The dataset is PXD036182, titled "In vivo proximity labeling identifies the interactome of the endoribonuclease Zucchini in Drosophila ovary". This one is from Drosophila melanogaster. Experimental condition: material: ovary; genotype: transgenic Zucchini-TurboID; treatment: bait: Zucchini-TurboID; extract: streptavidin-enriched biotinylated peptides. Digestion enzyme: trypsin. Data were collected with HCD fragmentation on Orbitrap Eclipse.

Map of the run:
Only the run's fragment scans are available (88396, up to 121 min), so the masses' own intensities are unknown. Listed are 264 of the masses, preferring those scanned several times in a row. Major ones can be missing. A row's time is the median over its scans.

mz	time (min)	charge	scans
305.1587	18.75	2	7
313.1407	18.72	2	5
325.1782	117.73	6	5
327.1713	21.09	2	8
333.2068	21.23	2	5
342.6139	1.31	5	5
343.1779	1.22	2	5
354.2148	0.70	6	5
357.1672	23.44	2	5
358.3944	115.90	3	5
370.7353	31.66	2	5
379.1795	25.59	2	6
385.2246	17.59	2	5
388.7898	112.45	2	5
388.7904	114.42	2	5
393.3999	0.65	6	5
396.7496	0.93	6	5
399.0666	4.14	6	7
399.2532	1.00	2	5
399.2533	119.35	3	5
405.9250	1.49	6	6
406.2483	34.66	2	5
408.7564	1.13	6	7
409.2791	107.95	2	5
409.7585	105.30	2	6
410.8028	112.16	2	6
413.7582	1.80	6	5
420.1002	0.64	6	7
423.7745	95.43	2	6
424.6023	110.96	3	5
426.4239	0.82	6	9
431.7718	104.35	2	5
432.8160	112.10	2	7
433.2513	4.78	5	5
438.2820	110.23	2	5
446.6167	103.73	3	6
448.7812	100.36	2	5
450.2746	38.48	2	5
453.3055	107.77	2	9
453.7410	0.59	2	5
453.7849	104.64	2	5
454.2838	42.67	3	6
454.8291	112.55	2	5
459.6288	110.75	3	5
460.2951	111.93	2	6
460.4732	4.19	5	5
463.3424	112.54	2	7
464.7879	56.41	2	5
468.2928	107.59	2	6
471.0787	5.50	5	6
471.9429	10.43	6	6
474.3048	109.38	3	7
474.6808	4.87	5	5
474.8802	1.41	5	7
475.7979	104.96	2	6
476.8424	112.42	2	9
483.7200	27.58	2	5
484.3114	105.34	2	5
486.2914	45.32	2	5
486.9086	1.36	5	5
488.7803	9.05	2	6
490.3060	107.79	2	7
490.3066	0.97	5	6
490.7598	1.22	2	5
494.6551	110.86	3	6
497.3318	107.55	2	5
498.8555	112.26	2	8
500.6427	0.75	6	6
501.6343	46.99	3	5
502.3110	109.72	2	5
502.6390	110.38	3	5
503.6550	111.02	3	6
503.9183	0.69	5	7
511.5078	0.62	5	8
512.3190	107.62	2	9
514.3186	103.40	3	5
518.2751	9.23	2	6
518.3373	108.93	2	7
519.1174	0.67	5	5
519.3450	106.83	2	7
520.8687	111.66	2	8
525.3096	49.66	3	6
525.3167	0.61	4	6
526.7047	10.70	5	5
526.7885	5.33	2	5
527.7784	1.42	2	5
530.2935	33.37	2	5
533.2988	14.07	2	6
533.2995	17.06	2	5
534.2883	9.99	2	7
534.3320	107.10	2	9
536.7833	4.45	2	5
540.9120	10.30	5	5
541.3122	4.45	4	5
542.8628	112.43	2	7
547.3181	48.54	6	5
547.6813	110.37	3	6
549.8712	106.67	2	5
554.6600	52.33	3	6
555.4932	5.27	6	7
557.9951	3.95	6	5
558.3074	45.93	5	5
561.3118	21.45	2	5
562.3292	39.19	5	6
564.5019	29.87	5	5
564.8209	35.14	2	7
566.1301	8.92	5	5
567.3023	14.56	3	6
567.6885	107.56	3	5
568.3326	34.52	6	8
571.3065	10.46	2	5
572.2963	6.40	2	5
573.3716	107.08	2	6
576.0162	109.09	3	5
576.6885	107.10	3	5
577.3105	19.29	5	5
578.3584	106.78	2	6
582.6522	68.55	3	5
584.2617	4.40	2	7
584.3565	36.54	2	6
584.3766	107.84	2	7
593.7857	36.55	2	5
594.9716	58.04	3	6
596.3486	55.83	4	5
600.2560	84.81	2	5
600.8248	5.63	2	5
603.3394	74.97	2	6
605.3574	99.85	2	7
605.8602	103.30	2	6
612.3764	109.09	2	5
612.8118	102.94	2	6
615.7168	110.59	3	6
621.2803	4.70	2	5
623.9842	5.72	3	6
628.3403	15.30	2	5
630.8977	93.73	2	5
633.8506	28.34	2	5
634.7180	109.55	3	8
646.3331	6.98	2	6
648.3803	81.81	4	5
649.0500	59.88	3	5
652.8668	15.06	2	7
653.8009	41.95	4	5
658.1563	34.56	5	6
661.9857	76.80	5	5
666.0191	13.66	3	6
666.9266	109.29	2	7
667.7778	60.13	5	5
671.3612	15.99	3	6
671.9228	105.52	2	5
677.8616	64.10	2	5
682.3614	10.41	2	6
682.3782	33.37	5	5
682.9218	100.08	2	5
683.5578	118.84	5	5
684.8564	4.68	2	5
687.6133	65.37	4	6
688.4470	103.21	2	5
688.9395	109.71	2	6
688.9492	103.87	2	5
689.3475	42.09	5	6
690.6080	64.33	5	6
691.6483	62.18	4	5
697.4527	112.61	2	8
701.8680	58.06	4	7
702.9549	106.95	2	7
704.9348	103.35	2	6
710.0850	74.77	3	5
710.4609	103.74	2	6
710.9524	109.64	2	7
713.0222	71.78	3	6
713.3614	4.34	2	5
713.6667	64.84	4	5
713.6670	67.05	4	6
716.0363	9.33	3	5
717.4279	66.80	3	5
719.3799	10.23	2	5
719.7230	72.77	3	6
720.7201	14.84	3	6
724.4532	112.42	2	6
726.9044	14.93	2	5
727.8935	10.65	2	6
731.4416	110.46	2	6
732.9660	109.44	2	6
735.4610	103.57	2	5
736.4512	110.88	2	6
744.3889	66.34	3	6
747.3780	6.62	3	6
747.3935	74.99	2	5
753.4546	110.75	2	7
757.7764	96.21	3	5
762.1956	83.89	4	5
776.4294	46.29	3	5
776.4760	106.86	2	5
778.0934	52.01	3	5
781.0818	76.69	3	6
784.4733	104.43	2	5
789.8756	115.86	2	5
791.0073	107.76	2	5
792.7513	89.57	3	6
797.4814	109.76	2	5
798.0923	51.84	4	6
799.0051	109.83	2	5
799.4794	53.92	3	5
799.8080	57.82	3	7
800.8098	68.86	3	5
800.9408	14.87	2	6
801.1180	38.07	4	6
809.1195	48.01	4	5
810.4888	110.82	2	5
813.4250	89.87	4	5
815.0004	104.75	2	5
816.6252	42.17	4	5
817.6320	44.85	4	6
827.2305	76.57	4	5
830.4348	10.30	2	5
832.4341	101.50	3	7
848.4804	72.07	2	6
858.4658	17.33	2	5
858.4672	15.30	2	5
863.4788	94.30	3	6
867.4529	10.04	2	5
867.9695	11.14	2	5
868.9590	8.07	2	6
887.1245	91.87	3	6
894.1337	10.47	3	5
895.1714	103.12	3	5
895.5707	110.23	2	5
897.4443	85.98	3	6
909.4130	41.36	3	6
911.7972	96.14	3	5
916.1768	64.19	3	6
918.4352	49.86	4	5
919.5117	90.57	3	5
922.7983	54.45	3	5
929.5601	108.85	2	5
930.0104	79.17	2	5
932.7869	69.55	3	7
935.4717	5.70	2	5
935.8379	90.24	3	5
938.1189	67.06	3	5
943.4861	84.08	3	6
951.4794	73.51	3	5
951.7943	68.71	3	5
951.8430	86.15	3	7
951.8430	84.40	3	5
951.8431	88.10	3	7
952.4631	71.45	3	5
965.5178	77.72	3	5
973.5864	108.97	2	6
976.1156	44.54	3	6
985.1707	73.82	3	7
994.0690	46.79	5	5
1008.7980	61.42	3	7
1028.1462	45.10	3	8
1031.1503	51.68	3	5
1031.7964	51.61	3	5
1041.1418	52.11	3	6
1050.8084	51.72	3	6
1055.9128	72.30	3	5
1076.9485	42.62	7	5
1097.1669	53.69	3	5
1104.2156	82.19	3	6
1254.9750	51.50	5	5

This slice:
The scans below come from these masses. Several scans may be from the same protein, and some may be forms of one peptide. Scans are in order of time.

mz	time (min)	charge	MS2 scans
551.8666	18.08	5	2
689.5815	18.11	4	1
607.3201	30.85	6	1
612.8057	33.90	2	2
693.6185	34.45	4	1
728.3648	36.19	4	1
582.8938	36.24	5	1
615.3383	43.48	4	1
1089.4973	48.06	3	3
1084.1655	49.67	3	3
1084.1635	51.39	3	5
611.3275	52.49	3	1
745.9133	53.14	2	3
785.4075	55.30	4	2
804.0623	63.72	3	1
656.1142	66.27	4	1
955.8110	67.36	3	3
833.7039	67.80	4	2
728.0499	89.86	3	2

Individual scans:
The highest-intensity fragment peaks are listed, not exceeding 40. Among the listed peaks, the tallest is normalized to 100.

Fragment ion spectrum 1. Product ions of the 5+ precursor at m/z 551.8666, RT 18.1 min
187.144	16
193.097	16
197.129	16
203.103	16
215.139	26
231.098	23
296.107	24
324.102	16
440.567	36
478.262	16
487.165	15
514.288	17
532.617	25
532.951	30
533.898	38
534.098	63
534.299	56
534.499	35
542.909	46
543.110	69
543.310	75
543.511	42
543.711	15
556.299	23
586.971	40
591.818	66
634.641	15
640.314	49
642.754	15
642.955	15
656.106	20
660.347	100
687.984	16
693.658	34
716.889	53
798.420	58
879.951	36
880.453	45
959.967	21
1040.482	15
Peptide matches:
1) ITELGYC(cam)C(cam)YYIHAKMAQAHRNR | high, 90%
From: ATP-dependent RNA helicase me31b (me31B, P23128)
Fragment annotation: [(556.299, "y9(2+)"), (591.818, "y10(2+) +A"), (660.347, "y11(2+) +H"), (440.567, "y11(3+)"), (716.889, "y12(2+) +I"), (478.262, "y12(3+)"), (798.420, "y13(2+) +Y"), (532.617, "y13(3+)"), (879.951, "y14(2+) +Y"), (586.971, "y14(3+)"), (959.967, "y15(2+) +C(cam)"), (640.314, "y15(3+)"), (693.658, "y16(3+) +C(cam)"), (215.139, "b2 +IT"), (514.288, "b5 +ELG"), (197.129, "b2-H2O"), (187.144, "a2"), (203.103, "internal-TE-CO"), (231.098, "internal-TE"), (296.107, "internal-YC(cam)-CO"), (324.102, "internal-YC(cam)"), (487.165, "internal-C(cam)YY"), (532.951, "y13(3+) isotope"), (880.453, "y14(2+) isotope")]

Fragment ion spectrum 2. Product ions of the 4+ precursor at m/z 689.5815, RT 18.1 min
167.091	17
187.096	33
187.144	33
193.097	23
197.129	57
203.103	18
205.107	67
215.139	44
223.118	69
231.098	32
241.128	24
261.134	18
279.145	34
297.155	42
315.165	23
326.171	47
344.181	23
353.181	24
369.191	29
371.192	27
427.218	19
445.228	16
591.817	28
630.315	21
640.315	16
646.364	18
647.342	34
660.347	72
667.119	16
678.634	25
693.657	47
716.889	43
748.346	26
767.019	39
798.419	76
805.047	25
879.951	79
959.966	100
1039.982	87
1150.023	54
Same neutral mass as scan 1, in a different charge state and at about the same time. Recurring here: scan 1's y10(2+), y11(2+), y12(2+), y13(2+), y14(2+), y15(2+), y15(3+) and y16(3+).
Peptide matches:
1) ITELGYC(cam)C(cam)YYIHAKMAQAHRNR | high, 90%
From: ATP-dependent RNA helicase me31b (me31B, P23128)
Fragment annotation: [(591.817, "y10(2+)"), (660.347, "y11(2+) +H"), (716.889, "y12(2+) +I"), (798.419, "y13(2+) +Y"), (879.951, "y14(2+) +Y"), (959.966, "y15(2+) +C(cam)"), (640.315, "y15(3+)"), (1039.982, "y16(2+) +C(cam)"), (693.657, "y16(3+)"), (1150.023, "y18(2+) +GY"), (767.019, "y18(3+)"), (215.139, "b2 +IT"), (344.181, "b3 +E"), (197.129, "b2-H2O"), (326.171, "b3-H2O"), (187.144, "a2"), (203.103, "internal-TE-CO"), (231.098, "internal-TE")]

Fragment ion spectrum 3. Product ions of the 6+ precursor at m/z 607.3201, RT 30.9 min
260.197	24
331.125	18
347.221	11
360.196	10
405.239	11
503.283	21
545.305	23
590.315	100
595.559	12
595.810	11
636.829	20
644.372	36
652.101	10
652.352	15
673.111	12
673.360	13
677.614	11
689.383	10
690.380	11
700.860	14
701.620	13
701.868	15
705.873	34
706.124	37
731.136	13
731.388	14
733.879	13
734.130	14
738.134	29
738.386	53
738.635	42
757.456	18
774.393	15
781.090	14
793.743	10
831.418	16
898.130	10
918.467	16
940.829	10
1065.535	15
Peptide matches: none found
Some peaks fit a peptide that may have been co-isolated: FKGTVAAEGGFLVVNGQK/3 at m/z 608.00, with y5 545.305, y6 644.372, y7 757.456, b10 918.467, b11 1065.535

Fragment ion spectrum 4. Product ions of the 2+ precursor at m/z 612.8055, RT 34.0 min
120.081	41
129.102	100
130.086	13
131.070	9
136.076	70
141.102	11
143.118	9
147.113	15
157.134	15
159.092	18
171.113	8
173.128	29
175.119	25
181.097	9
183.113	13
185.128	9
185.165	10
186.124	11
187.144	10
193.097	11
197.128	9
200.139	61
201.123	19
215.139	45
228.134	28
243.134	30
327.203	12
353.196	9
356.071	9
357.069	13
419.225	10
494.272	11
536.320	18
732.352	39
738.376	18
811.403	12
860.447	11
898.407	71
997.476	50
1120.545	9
Peptide matches:
1) NLVC(cam)SDLFTR | very high, 99%
From: ATP-dependent RNA helicase me31b (me31B, P23128)
Fragment annotation: [(175.119, "y1 +R"), (536.320, "y4 +LFT"), (738.376, "y6 +SD"), (898.407, "y7 +C(cam)"), (997.476, "y8 +V"), (228.134, "b2 +NL"), (327.203, "b3 +V"), (200.139, "a2"), (120.081, "imm(F)")]

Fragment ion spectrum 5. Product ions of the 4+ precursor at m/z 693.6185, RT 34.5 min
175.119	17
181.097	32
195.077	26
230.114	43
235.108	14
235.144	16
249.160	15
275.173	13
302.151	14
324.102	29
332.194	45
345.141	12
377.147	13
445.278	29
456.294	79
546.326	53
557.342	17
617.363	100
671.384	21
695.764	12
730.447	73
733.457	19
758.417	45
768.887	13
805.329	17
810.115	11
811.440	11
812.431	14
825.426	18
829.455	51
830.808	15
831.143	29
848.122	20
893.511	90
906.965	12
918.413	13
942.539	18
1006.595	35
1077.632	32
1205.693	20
Peptide matches:
1) TQDFNYHQLKYKQALYLATLGGAK | very high, 99%
From: Guanine deaminase (DhpD, Q9VMY9)
Fragment annotation: [(275.173, "y3 +GAK"), (332.194, "y4 +G"), (445.278, "y5 +L"), (546.326, "y6 +T"), (617.363, "y7 +A"), (730.447, "y8 +L"), (893.511, "y9 +Y"), (1006.595, "y10 +L"), (1077.632, "y11 +A"), (1205.693, "y12 +Q"), (848.122, "y22(3+)"), (230.114, "b2 +TQ"), (345.141, "b3 +D"), (377.147, "internal-DFN")]

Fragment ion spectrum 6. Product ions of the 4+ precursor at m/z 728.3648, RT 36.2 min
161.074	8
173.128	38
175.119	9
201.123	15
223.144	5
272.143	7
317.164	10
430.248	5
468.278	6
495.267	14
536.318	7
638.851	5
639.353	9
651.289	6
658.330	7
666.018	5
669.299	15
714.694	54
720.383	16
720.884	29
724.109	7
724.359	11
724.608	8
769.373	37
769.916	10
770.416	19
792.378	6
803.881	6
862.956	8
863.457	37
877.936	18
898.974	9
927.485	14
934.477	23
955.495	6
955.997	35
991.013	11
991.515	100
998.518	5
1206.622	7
Peptide matches:
1) NRVFHDFRQGLC(cam)RNLVC(cam)SDLFTR | low, 60%
From: ATP-dependent RNA helicase me31b (me31B, P23128), if the peptide is right
Fragment annotation: [(175.119, "y1 +R"), (536.318, "y4 +LFT"), (714.694, "y17(3+)"), (769.373, "b6"), (792.378, "b19(3+)"), (724.109, "precursor-NH3(4+)"), (724.359, "precursor-NH3(4+) isotope"), (724.608, "precursor-NH3(4+) 2nd isotope")]

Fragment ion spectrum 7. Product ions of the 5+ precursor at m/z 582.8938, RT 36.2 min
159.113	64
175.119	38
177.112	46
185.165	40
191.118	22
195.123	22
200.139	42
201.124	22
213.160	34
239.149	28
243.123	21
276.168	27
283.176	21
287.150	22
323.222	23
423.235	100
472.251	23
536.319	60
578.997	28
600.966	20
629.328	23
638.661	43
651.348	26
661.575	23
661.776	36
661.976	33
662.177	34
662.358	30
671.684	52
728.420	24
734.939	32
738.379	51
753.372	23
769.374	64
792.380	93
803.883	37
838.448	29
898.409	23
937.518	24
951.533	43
Against scan 4, the neutral mass is about 1685.84 Da heavier. The peaks in common include that scan's y1, y4, y6 and y7.
Peptide matches:
1) NRVFHDFRQGLC(cam)RNLVC(cam)SDLFTR | high, 90%
From: ATP-dependent RNA helicase me31b (me31B, P23128)
Fragment annotation: [(175.119, "y1 +R"), (276.168, "y2 +T"), (423.235, "y3 +F"), (536.319, "y4 +L"), (651.348, "y5 +D"), (738.379, "y6 +S"), (898.409, "y7 +C(cam)"), (769.374, "b6"), (600.966, "b14(3+)"), (638.661, "b15(3+) +L"), (671.684, "b16(3+) +V"), (792.380, "b19(3+) +C(cam)SD"), (185.165, "internal-LV-CO"), (213.160, "internal-LV")]

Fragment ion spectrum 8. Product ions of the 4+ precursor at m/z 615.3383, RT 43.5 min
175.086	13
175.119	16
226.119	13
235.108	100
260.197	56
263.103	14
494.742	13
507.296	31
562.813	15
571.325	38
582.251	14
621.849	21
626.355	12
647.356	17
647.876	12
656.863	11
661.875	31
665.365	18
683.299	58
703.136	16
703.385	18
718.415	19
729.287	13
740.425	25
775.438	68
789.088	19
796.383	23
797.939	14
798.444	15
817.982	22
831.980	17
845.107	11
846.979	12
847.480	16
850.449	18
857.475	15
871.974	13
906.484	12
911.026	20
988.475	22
Peptide matches:
1) IGRSGRFGHLGIAINLITYEDR | high, 90%
From: ATP-dependent RNA helicase me31b (me31B, P23128)
Fragment annotation: [(175.119, "y1 +R"), (582.251, "y4 +YED"), (683.299, "y5 +T"), (796.383, "y6 +I"), (626.355, "b12(2+)"), (661.875, "b13(2+) +A"), (718.415, "b14(2+) +I"), (775.438, "b15(2+) +N"), (831.980, "b16(2+) +L")]

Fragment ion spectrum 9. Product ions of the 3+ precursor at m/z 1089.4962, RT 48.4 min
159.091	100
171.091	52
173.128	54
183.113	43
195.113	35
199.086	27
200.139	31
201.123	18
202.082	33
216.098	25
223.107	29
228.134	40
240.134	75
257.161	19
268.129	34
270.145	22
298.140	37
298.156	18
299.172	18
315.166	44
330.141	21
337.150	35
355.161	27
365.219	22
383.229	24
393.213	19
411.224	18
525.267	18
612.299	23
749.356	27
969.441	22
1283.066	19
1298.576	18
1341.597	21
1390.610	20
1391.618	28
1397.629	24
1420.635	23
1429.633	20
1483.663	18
Peptide matches: no reliable match

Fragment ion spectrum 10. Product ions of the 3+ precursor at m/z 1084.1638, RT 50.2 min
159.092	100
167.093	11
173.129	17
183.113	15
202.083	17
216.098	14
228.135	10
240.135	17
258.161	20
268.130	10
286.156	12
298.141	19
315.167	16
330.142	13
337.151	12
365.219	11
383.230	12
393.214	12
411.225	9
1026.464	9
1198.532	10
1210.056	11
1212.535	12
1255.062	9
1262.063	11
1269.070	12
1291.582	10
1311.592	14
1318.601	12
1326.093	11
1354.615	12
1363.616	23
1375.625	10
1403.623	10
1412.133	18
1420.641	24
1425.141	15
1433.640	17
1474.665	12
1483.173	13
Peptide matches:
1) (cam)-VASSVELAVMGYNSTGNGNSNGHINSAGNSER | very low, 35%
From: Echinus splice form 3 (ec, Q1W9P9), if the peptide is right
Fragment annotation: [(1375.625, "y27(2+)"), (1425.141, "y28(2+) +V"), (228.135, "b2 +(cam)-VA"), (315.167, "b3 +S"), (286.156, "y2-H2O")]

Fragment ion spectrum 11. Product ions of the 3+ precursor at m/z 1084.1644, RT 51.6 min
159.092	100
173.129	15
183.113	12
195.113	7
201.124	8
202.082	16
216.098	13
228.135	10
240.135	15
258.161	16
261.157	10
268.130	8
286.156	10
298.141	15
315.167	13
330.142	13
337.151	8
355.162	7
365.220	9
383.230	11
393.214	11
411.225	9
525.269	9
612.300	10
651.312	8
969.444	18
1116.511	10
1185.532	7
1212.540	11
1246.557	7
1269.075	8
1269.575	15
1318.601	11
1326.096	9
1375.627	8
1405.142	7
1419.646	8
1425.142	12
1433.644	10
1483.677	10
Peptide matches:
1) (cam)-VASSVELAVMGYNSTGNGNSNGHINSAGNSER | very low, 35%
From: Echinus splice form 3 (ec, Q1W9P9), if the peptide is right
Fragment annotation: [(1375.627, "y27(2+)"), (1425.142, "y28(2+) +V"), (228.135, "b2 +(cam)-VA"), (315.167, "b3 +S"), (286.156, "y2-H2O"), (612.300, "b6-H2O")]

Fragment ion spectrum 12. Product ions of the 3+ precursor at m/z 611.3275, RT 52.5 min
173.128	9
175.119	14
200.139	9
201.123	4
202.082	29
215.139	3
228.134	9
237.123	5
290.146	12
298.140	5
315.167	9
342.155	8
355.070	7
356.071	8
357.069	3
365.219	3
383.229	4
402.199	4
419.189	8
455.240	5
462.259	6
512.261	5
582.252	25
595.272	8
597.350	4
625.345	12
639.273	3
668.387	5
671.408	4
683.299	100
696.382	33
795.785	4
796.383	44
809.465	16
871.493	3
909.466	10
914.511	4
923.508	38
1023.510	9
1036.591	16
Compared with scan 8, this peptide measures about 626.36 Da lighter. Shared peaks include that scan's y1, y4, y5 and y6. Shifted by that mass, divided by the ion's charge: that scan's b15(2+) to 462.259 (b9(2+) here).
Peptide matches:
1) FGHLGIAINLITYEDR | very high, 99%
From: ATP-dependent RNA helicase me31b (me31B, P23128)
Fragment annotation: [(175.119, "y1 +R"), (290.146, "y2 +D"), (419.189, "y3 +E"), (582.252, "y4 +Y"), (683.299, "y5 +T"), (796.383, "y6 +I"), (909.466, "y7 +L"), (1023.510, "y8 +N"), (342.155, "b3 +FGH"), (455.240, "b4 +L"), (512.261, "b5 +G"), (625.345, "b6 +I"), (696.382, "b7 +A"), (809.465, "b8 +I"), (923.508, "b9 +N"), (462.259, "b9(2+)"), (1036.591, "b10 +L"), (597.350, "a6"), (668.387, "a7"), (200.139, "internal-IN-CO"), (215.139, "internal-IT"), (228.134, "internal-IN")]

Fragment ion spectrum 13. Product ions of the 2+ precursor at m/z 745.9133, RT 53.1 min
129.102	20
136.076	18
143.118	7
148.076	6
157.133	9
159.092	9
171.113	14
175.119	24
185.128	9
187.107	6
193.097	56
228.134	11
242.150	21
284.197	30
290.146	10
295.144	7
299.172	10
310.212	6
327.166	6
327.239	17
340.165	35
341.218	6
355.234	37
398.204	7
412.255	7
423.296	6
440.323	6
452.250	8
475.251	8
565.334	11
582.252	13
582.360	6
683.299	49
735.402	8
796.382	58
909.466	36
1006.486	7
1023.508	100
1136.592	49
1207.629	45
Against scan 12, the neutral mass is about 341.15 Da lighter. The peaks in common include scan 12's y1, y2, y4, y5, y6, y7 and y8. Moved by the same mass: that scan's b5 to 171.113 (b2 here), b6 to 284.197 (b3 here), b7 to 355.234 (b4 here), b9 to 582.360 (b6 here).
Peptide matches:
1) LGIAINLITYEDR | very high, 99%
From: ATP-dependent RNA helicase me31b (me31B, P23128)
Fragment annotation: [(175.119, "y1 +R"), (290.146, "y2 +D"), (582.252, "y4 +YE"), (683.299, "y5 +T"), (796.382, "y6 +I"), (909.466, "y7 +L"), (1023.508, "y8 +N"), (1136.592, "y9 +I"), (1207.629, "y10 +A"), (171.113, "b2 +LG"), (284.197, "b3 +I"), (355.234, "b4 +A"), (582.360, "b6 +IN"), (1006.486, "y8-NH3"), (565.334, "b6-NH3"), (143.118, "a2"), (327.239, "a4"), (157.133, "internal-IA-CO"), (185.128, "internal-IA"), (228.134, "internal-IN"), (242.150, "internal-GIA"), (299.172, "internal-AIN"), (341.218, "internal-INL"), (412.255, "internal-IAIN"), (136.076, "imm(Y)")]

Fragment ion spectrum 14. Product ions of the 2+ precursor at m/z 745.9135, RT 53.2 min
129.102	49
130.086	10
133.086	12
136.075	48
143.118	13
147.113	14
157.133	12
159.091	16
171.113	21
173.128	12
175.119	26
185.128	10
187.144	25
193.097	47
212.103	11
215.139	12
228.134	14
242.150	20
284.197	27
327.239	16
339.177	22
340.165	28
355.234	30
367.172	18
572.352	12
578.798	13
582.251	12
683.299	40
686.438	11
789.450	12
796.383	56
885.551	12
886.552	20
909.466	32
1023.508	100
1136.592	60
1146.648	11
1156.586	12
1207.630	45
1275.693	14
Same precursor as scan 13 and at about the same time. The peaks in common include scan 13's y1, y4, y5, y6, y7, y8, y9 and y10.
Peptide matches:
1) LGIAINLITYEDR | very high, 99%
From: ATP-dependent RNA helicase me31b (me31B, P23128)
Fragment annotation: [(175.119, "y1 +R"), (582.251, "y4 +YED"), (683.299, "y5 +T"), (796.383, "y6 +I"), (909.466, "y7 +L"), (1023.508, "y8 +N"), (1136.592, "y9 +I"), (1207.630, "y10 +A"), (171.113, "b2 +LG"), (284.197, "b3 +I"), (355.234, "b4 +A"), (143.118, "a2"), (327.239, "a4"), (157.133, "internal-IA-CO"), (185.128, "internal-IA"), (187.144, "internal-IT-CO"), (215.139, "internal-IT"), (228.134, "internal-IN"), (242.150, "internal-GIA"), (136.075, "imm(Y)")]

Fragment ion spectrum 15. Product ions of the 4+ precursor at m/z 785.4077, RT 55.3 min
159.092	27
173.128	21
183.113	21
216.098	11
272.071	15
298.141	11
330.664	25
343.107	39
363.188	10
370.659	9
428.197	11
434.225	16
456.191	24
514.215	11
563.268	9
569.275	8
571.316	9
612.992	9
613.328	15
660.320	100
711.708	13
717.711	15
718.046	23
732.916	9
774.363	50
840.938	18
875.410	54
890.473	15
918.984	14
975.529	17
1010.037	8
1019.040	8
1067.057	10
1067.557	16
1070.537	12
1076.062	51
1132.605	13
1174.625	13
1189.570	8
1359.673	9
Peptide matches:
1) C(cam)Q(-nh3)ALLKKNMVFNLHVGISNLTNPEATDK | moderate, 75%
From: FACT complex subunit spt16 (dre4, Q8IRG6), if the peptide is right
Fragment annotation: [(363.188, "y3 +TDK"), (434.225, "y4 +A"), (563.268, "y5 +E"), (660.320, "y6 +P"), (330.664, "y6(2+)"), (774.363, "y7 +N"), (875.410, "y8 +T"), (1189.570, "y11 +SNL"), (1359.673, "y13 +GI"), (272.071, "b2 +C(cam)Q(-nh3)"), (343.107, "b3 +A"), (456.191, "b4 +L"), (569.275, "b5 +L"), (840.938, "b14(2+)"), (890.473, "b15(2+) +V"), (918.984, "b16(2+) +G"), (612.992, "b16(3+)"), (975.529, "b17(2+) +I"), (1019.040, "b18(2+) +S"), (1076.062, "b19(2+) +N"), (717.711, "b19(3+)"), (1132.605, "b20(2+) +L"), (1010.037, "b18-H2O(2+)"), (1067.057, "b19-H2O(2+)"), (1067.557, "b19-NH3(2+)"), (1174.625, "b21-NH3(2+)"), (428.197, "a4"), (216.098, "internal-TN"), (298.141, "internal-PEA"), (514.215, "internal-PEATD"), (613.328, "b16(3+) isotope"), (718.046, "b19(3+) isotope")]

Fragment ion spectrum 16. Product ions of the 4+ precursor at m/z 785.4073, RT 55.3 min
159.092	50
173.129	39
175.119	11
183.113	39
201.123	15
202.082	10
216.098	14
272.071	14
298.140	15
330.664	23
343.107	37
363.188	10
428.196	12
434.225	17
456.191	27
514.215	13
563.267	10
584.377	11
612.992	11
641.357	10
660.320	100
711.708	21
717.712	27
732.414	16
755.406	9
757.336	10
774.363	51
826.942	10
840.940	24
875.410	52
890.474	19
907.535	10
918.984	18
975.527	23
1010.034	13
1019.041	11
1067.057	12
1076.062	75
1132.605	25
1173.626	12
Peptide matches:
1) C(cam)Q(-nh3)ALLKKNMVFNLHVGISNLTNPEATDK | moderate, 75%
From: FACT complex subunit spt16 (dre4, Q8IRG6), if the peptide is right
Fragment annotation: [(363.188, "y3 +TDK"), (434.225, "y4 +A"), (563.267, "y5 +E"), (660.320, "y6 +P"), (330.664, "y6(2+)"), (774.363, "y7 +N"), (875.410, "y8 +T"), (272.071, "b2 +C(cam)Q(-nh3)"), (343.107, "b3 +A"), (456.191, "b4 +L"), (840.940, "b14(2+)"), (890.474, "b15(2+) +V"), (918.984, "b16(2+) +G"), (612.992, "b16(3+)"), (975.527, "b17(2+) +I"), (1019.041, "b18(2+) +S"), (1076.062, "b19(2+) +N"), (717.712, "b19(3+)"), (1132.605, "b20(2+) +L"), (755.406, "b20(3+)"), (757.336, "y7-NH3"), (1010.034, "b18-H2O(2+)"), (1067.057, "b19-H2O(2+)"), (428.196, "a4"), (173.129, "internal-IS-CO"), (183.113, "internal-IS-H2O"), (201.123, "internal-IS"), (202.082, "internal-SN"), (216.098, "internal-TN"), (298.140, "internal-PEA"), (514.215, "internal-PEATD")]

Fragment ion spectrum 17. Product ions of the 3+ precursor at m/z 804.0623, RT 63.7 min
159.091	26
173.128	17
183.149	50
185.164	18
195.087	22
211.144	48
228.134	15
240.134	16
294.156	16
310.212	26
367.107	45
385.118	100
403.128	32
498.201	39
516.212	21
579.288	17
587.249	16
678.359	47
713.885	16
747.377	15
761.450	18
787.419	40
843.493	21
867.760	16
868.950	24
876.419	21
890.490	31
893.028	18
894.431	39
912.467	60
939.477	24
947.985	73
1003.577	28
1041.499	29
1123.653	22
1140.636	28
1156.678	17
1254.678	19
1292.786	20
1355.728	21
Peptide matches:
1) C(pyrocam)GTTLASYFATNHLESTLTLAR | moderate, 70%
From: Guanine deaminase (DhpD, Q9VMY9), if the peptide is right
Fragment annotation: [(761.450, "y7"), (890.490, "y8 +E"), (1003.577, "y9 +L"), (1140.636, "y10 +H"), (1254.678, "y11 +N"), (1355.728, "y12 +T"), (713.885, "y13(2+) +A"), (787.419, "y14(2+) +F"), (868.950, "y15(2+) +Y"), (912.467, "y16(2+) +S"), (947.985, "y17(2+) +A"), (403.128, "b4"), (516.212, "b5 +L"), (587.249, "b6 +A"), (939.477, "y17-NH3(2+)"), (385.118, "b4-H2O"), (498.201, "b5-H2O")]

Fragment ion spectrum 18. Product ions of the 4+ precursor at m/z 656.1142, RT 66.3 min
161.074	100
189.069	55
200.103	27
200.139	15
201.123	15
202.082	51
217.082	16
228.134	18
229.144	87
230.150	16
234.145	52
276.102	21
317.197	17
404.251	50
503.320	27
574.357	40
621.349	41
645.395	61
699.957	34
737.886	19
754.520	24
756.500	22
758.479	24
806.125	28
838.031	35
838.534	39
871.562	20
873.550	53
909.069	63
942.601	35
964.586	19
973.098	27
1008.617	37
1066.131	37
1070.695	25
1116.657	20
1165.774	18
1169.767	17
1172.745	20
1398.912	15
Peptide matches:
1) GMSNTDAQAAYITKVKALIAAVGLKS | very high, 99%
From: Acyl-CoA binding protein 1, isoform A (Acbp1, Q9VLS4)
Fragment annotation: [(234.145, "y2 +KS"), (404.251, "y4 +GL"), (503.320, "y5 +V"), (574.357, "y6 +A"), (645.395, "y7 +A"), (758.479, "y8 +I"), (871.562, "y9 +L"), (942.601, "y10 +A"), (1070.695, "y11 +K"), (1169.767, "y12 +V"), (1398.912, "y14 +TK"), (699.957, "y14(2+)"), (756.500, "y15(2+) +I"), (838.031, "y16(2+) +Y"), (873.550, "y17(2+) +A"), (909.069, "y18(2+) +A"), (973.098, "y19(2+) +Q"), (1008.617, "y20(2+) +A"), (1066.131, "y21(2+) +D"), (1116.657, "y22(2+) +T"), (189.069, "b2 +GM"), (276.102, "b3 +S"), (964.586, "y19-NH3(2+)"), (161.074, "a2"), (200.103, "internal-AQ"), (200.139, "internal-KA"), (202.082, "internal-SN"), (217.082, "internal-TD"), (228.134, "internal-AVG"), (230.150, "internal-TK"), (838.534, "y16(2+) isotope")]

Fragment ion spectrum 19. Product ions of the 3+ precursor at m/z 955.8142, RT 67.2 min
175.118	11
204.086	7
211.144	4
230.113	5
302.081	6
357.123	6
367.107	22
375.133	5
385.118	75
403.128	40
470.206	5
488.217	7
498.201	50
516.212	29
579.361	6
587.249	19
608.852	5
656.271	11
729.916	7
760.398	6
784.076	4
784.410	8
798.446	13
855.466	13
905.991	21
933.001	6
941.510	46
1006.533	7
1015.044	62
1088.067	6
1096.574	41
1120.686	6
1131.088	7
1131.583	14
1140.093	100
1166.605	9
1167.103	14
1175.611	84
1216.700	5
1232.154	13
Peptide matches:
1) C(pyrocam)GTTLASYFATNHLESTLTLAREAVR | moderate, 70%
From: Guanine deaminase (DhpD, Q9VMY9), if the peptide is right
Fragment annotation: [(175.118, "y1 +R"), (1216.700, "y11"), (608.852, "y11(2+)"), (729.916, "y13(2+) +LE"), (798.446, "y14(2+) +H"), (855.466, "y15(2+) +N"), (905.991, "y16(2+) +T"), (941.510, "y17(2+) +A"), (1015.044, "y18(2+) +F"), (1096.574, "y19(2+) +Y"), (1140.093, "y20(2+) +S"), (1175.611, "y21(2+) +A"), (1232.154, "y22(2+) +L"), (302.081, "b3 +C(pyrocam)GT"), (403.128, "b4 +T"), (516.212, "b5 +L"), (587.249, "b6 +A"), (933.001, "y17-NH3(2+)"), (1006.533, "y18-NH3(2+)"), (1088.067, "y19-NH3(2+)"), (1131.088, "y20-H2O(2+)"), (1131.583, "y20-NH3(2+)"), (1166.605, "y21-H2O(2+)"), (1167.103, "y21-NH3(2+)"), (385.118, "b4-H2O"), (498.201, "b5-H2O"), (656.271, "b7-H2O"), (375.133, "a4"), (488.217, "a5")]

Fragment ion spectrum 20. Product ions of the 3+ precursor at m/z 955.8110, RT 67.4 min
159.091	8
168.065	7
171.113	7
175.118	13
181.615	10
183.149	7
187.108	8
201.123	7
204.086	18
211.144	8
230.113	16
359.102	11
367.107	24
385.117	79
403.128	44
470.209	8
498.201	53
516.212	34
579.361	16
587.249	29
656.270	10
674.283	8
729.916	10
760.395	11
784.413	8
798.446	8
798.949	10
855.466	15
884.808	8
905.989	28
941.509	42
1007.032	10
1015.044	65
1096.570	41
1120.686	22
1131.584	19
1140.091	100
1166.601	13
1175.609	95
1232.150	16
Peptide matches:
1) C(pyrocam)GTTLASYFATNHLESTLTLAREAVR | very low, 35%
From: Guanine deaminase (DhpD, Q9VMY9), if the peptide is right
Fragment annotation: [(175.118, "y1 +R"), (729.916, "y13(2+)"), (798.446, "y14(2+) +H"), (855.466, "y15(2+) +N"), (905.989, "y16(2+) +T"), (941.509, "y17(2+) +A"), (1015.044, "y18(2+) +F"), (1096.570, "y19(2+) +Y"), (1140.091, "y20(2+) +S"), (1175.609, "y21(2+) +A"), (1232.150, "y22(2+) +L"), (403.128, "b4"), (516.212, "b5 +L"), (587.249, "b6 +A"), (674.283, "b7 +S"), (1131.584, "y20-NH3(2+)"), (1166.601, "y21-H2O(2+)"), (385.117, "b4-H2O"), (498.201, "b5-H2O"), (656.270, "b7-H2O"), (171.113, "internal-AV"), (798.949, "y14(2+) isotope")]

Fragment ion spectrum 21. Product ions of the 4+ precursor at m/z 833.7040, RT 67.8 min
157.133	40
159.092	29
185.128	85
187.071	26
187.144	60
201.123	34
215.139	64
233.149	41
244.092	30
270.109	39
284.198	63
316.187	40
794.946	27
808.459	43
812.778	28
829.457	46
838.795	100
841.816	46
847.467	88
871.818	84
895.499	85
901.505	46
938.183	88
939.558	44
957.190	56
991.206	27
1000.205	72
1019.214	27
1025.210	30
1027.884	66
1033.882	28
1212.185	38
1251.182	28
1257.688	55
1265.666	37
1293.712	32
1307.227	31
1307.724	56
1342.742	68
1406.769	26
Peptide matches:
1) LAVLNEKLTILERRIDYLEAC(cam)VAQGETLT | high, 90%
From: FI14118p (HSPC300, Q8MLQ0)
Fragment annotation: [(233.149, "y2 +LT"), (185.128, "b2 +LA"), (284.198, "b3 +V"), (939.558, "b16(2+)"), (1257.688, "b21(2+)"), (838.795, "b21(3+)"), (1307.227, "b22(2+) +V"), (871.818, "b22(3+)"), (1342.742, "b23(2+) +A"), (895.499, "b23(3+)"), (1406.769, "b24(2+) +Q"), (938.183, "b24(3+)"), (957.190, "b25(3+) +G"), (1000.205, "b26(3+) +E"), (1033.882, "b27(3+) +T"), (215.139, "y2-H2O"), (316.187, "y3-H2O"), (157.133, "a2"), (187.071, "internal-GE"), (244.092, "internal-NE"), (1307.724, "b22(2+) isotope")]

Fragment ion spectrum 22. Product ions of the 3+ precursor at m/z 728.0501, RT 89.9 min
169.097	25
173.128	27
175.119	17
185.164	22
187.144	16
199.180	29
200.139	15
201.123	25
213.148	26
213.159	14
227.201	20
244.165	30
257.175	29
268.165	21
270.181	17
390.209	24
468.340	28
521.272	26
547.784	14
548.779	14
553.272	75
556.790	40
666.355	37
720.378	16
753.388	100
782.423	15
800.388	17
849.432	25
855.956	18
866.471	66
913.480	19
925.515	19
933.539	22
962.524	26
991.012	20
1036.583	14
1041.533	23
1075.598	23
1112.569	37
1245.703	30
Peptide matches:
1) ILVEKGAETEAMPELKHMR | low, 60%
From: Echinus splice form 3 (ec, Q1W9P9), if the peptide is right
Fragment annotation: [(175.119, "y1 +R"), (1041.533, "y8"), (521.272, "y8(2+)"), (1112.569, "y9 +A"), (556.790, "y9(2+)"), (800.388, "y14(2+)"), (547.784, "y9-H2O(2+)"), (199.180, "a2")]

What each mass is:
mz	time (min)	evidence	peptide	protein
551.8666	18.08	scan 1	ITELGYC(cam)C(cam)YYIHAKMAQAHRNR	me31B
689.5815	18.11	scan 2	ITELGYC(cam)C(cam)YYIHAKMAQAHRNR	me31B
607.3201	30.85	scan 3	unassigned	-
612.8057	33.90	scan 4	NLVC(cam)SDLFTR	me31B
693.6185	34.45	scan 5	TQDFNYHQLKYKQALYLATLGGAK	DhpD
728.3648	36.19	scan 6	NRVFHDFRQGLC(cam)RNLVC(cam)SDLFTR (uncertain)	me31B, if the peptide is right
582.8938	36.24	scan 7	NRVFHDFRQGLC(cam)RNLVC(cam)SDLFTR	me31B
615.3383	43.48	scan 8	IGRSGRFGHLGIAINLITYEDR	me31B
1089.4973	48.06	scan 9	unassigned	-
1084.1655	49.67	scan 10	(cam)-VASSVELAVMGYNSTGNGNSNGHINSAGNSER (only a guess)	Echinus splice form 3 (Q1W9P9), if the peptide is right
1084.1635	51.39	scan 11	(cam)-VASSVELAVMGYNSTGNGNSNGHINSAGNSER (only a guess)	Echinus splice form 3 (Q1W9P9), if the peptide is right
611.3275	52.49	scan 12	FGHLGIAINLITYEDR	me31B
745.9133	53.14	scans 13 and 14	LGIAINLITYEDR	me31B
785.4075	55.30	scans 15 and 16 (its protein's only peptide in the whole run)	C(cam)Q(-nh3)ALLKKNMVFNLHVGISNLTNPEATDK (uncertain)	dre4, if the peptide is right (rests on one peptide)
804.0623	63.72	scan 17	C(pyrocam)GTTLASYFATNHLESTLTLAR (uncertain)	DhpD, if the peptide is right
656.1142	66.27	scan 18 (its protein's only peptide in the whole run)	GMSNTDAQAAYITKVKALIAAVGLKS	Acbp1 (rests on one peptide)
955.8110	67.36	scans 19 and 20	C(pyrocam)GTTLASYFATNHLESTLTLAREAVR (uncertain)	DhpD, if the peptide is right
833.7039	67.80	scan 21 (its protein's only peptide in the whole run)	LAVLNEKLTILERRIDYLEAC(cam)VAQGETLT	HSPC300 (rests on one peptide)
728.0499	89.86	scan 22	ILVEKGAETEAMPELKHMR (uncertain)	Echinus splice form 3 (Q1W9P9), if the peptide is right

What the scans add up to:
- Scans 1, 2, 4, 7, 8, 12, 13 and 14: 6 peptides of ATP-dependent RNA helicase me31b (me31B, P23128). These scans cover residues 315-357 and 383-404 of its 459 residues. Scan 6 may belong here too.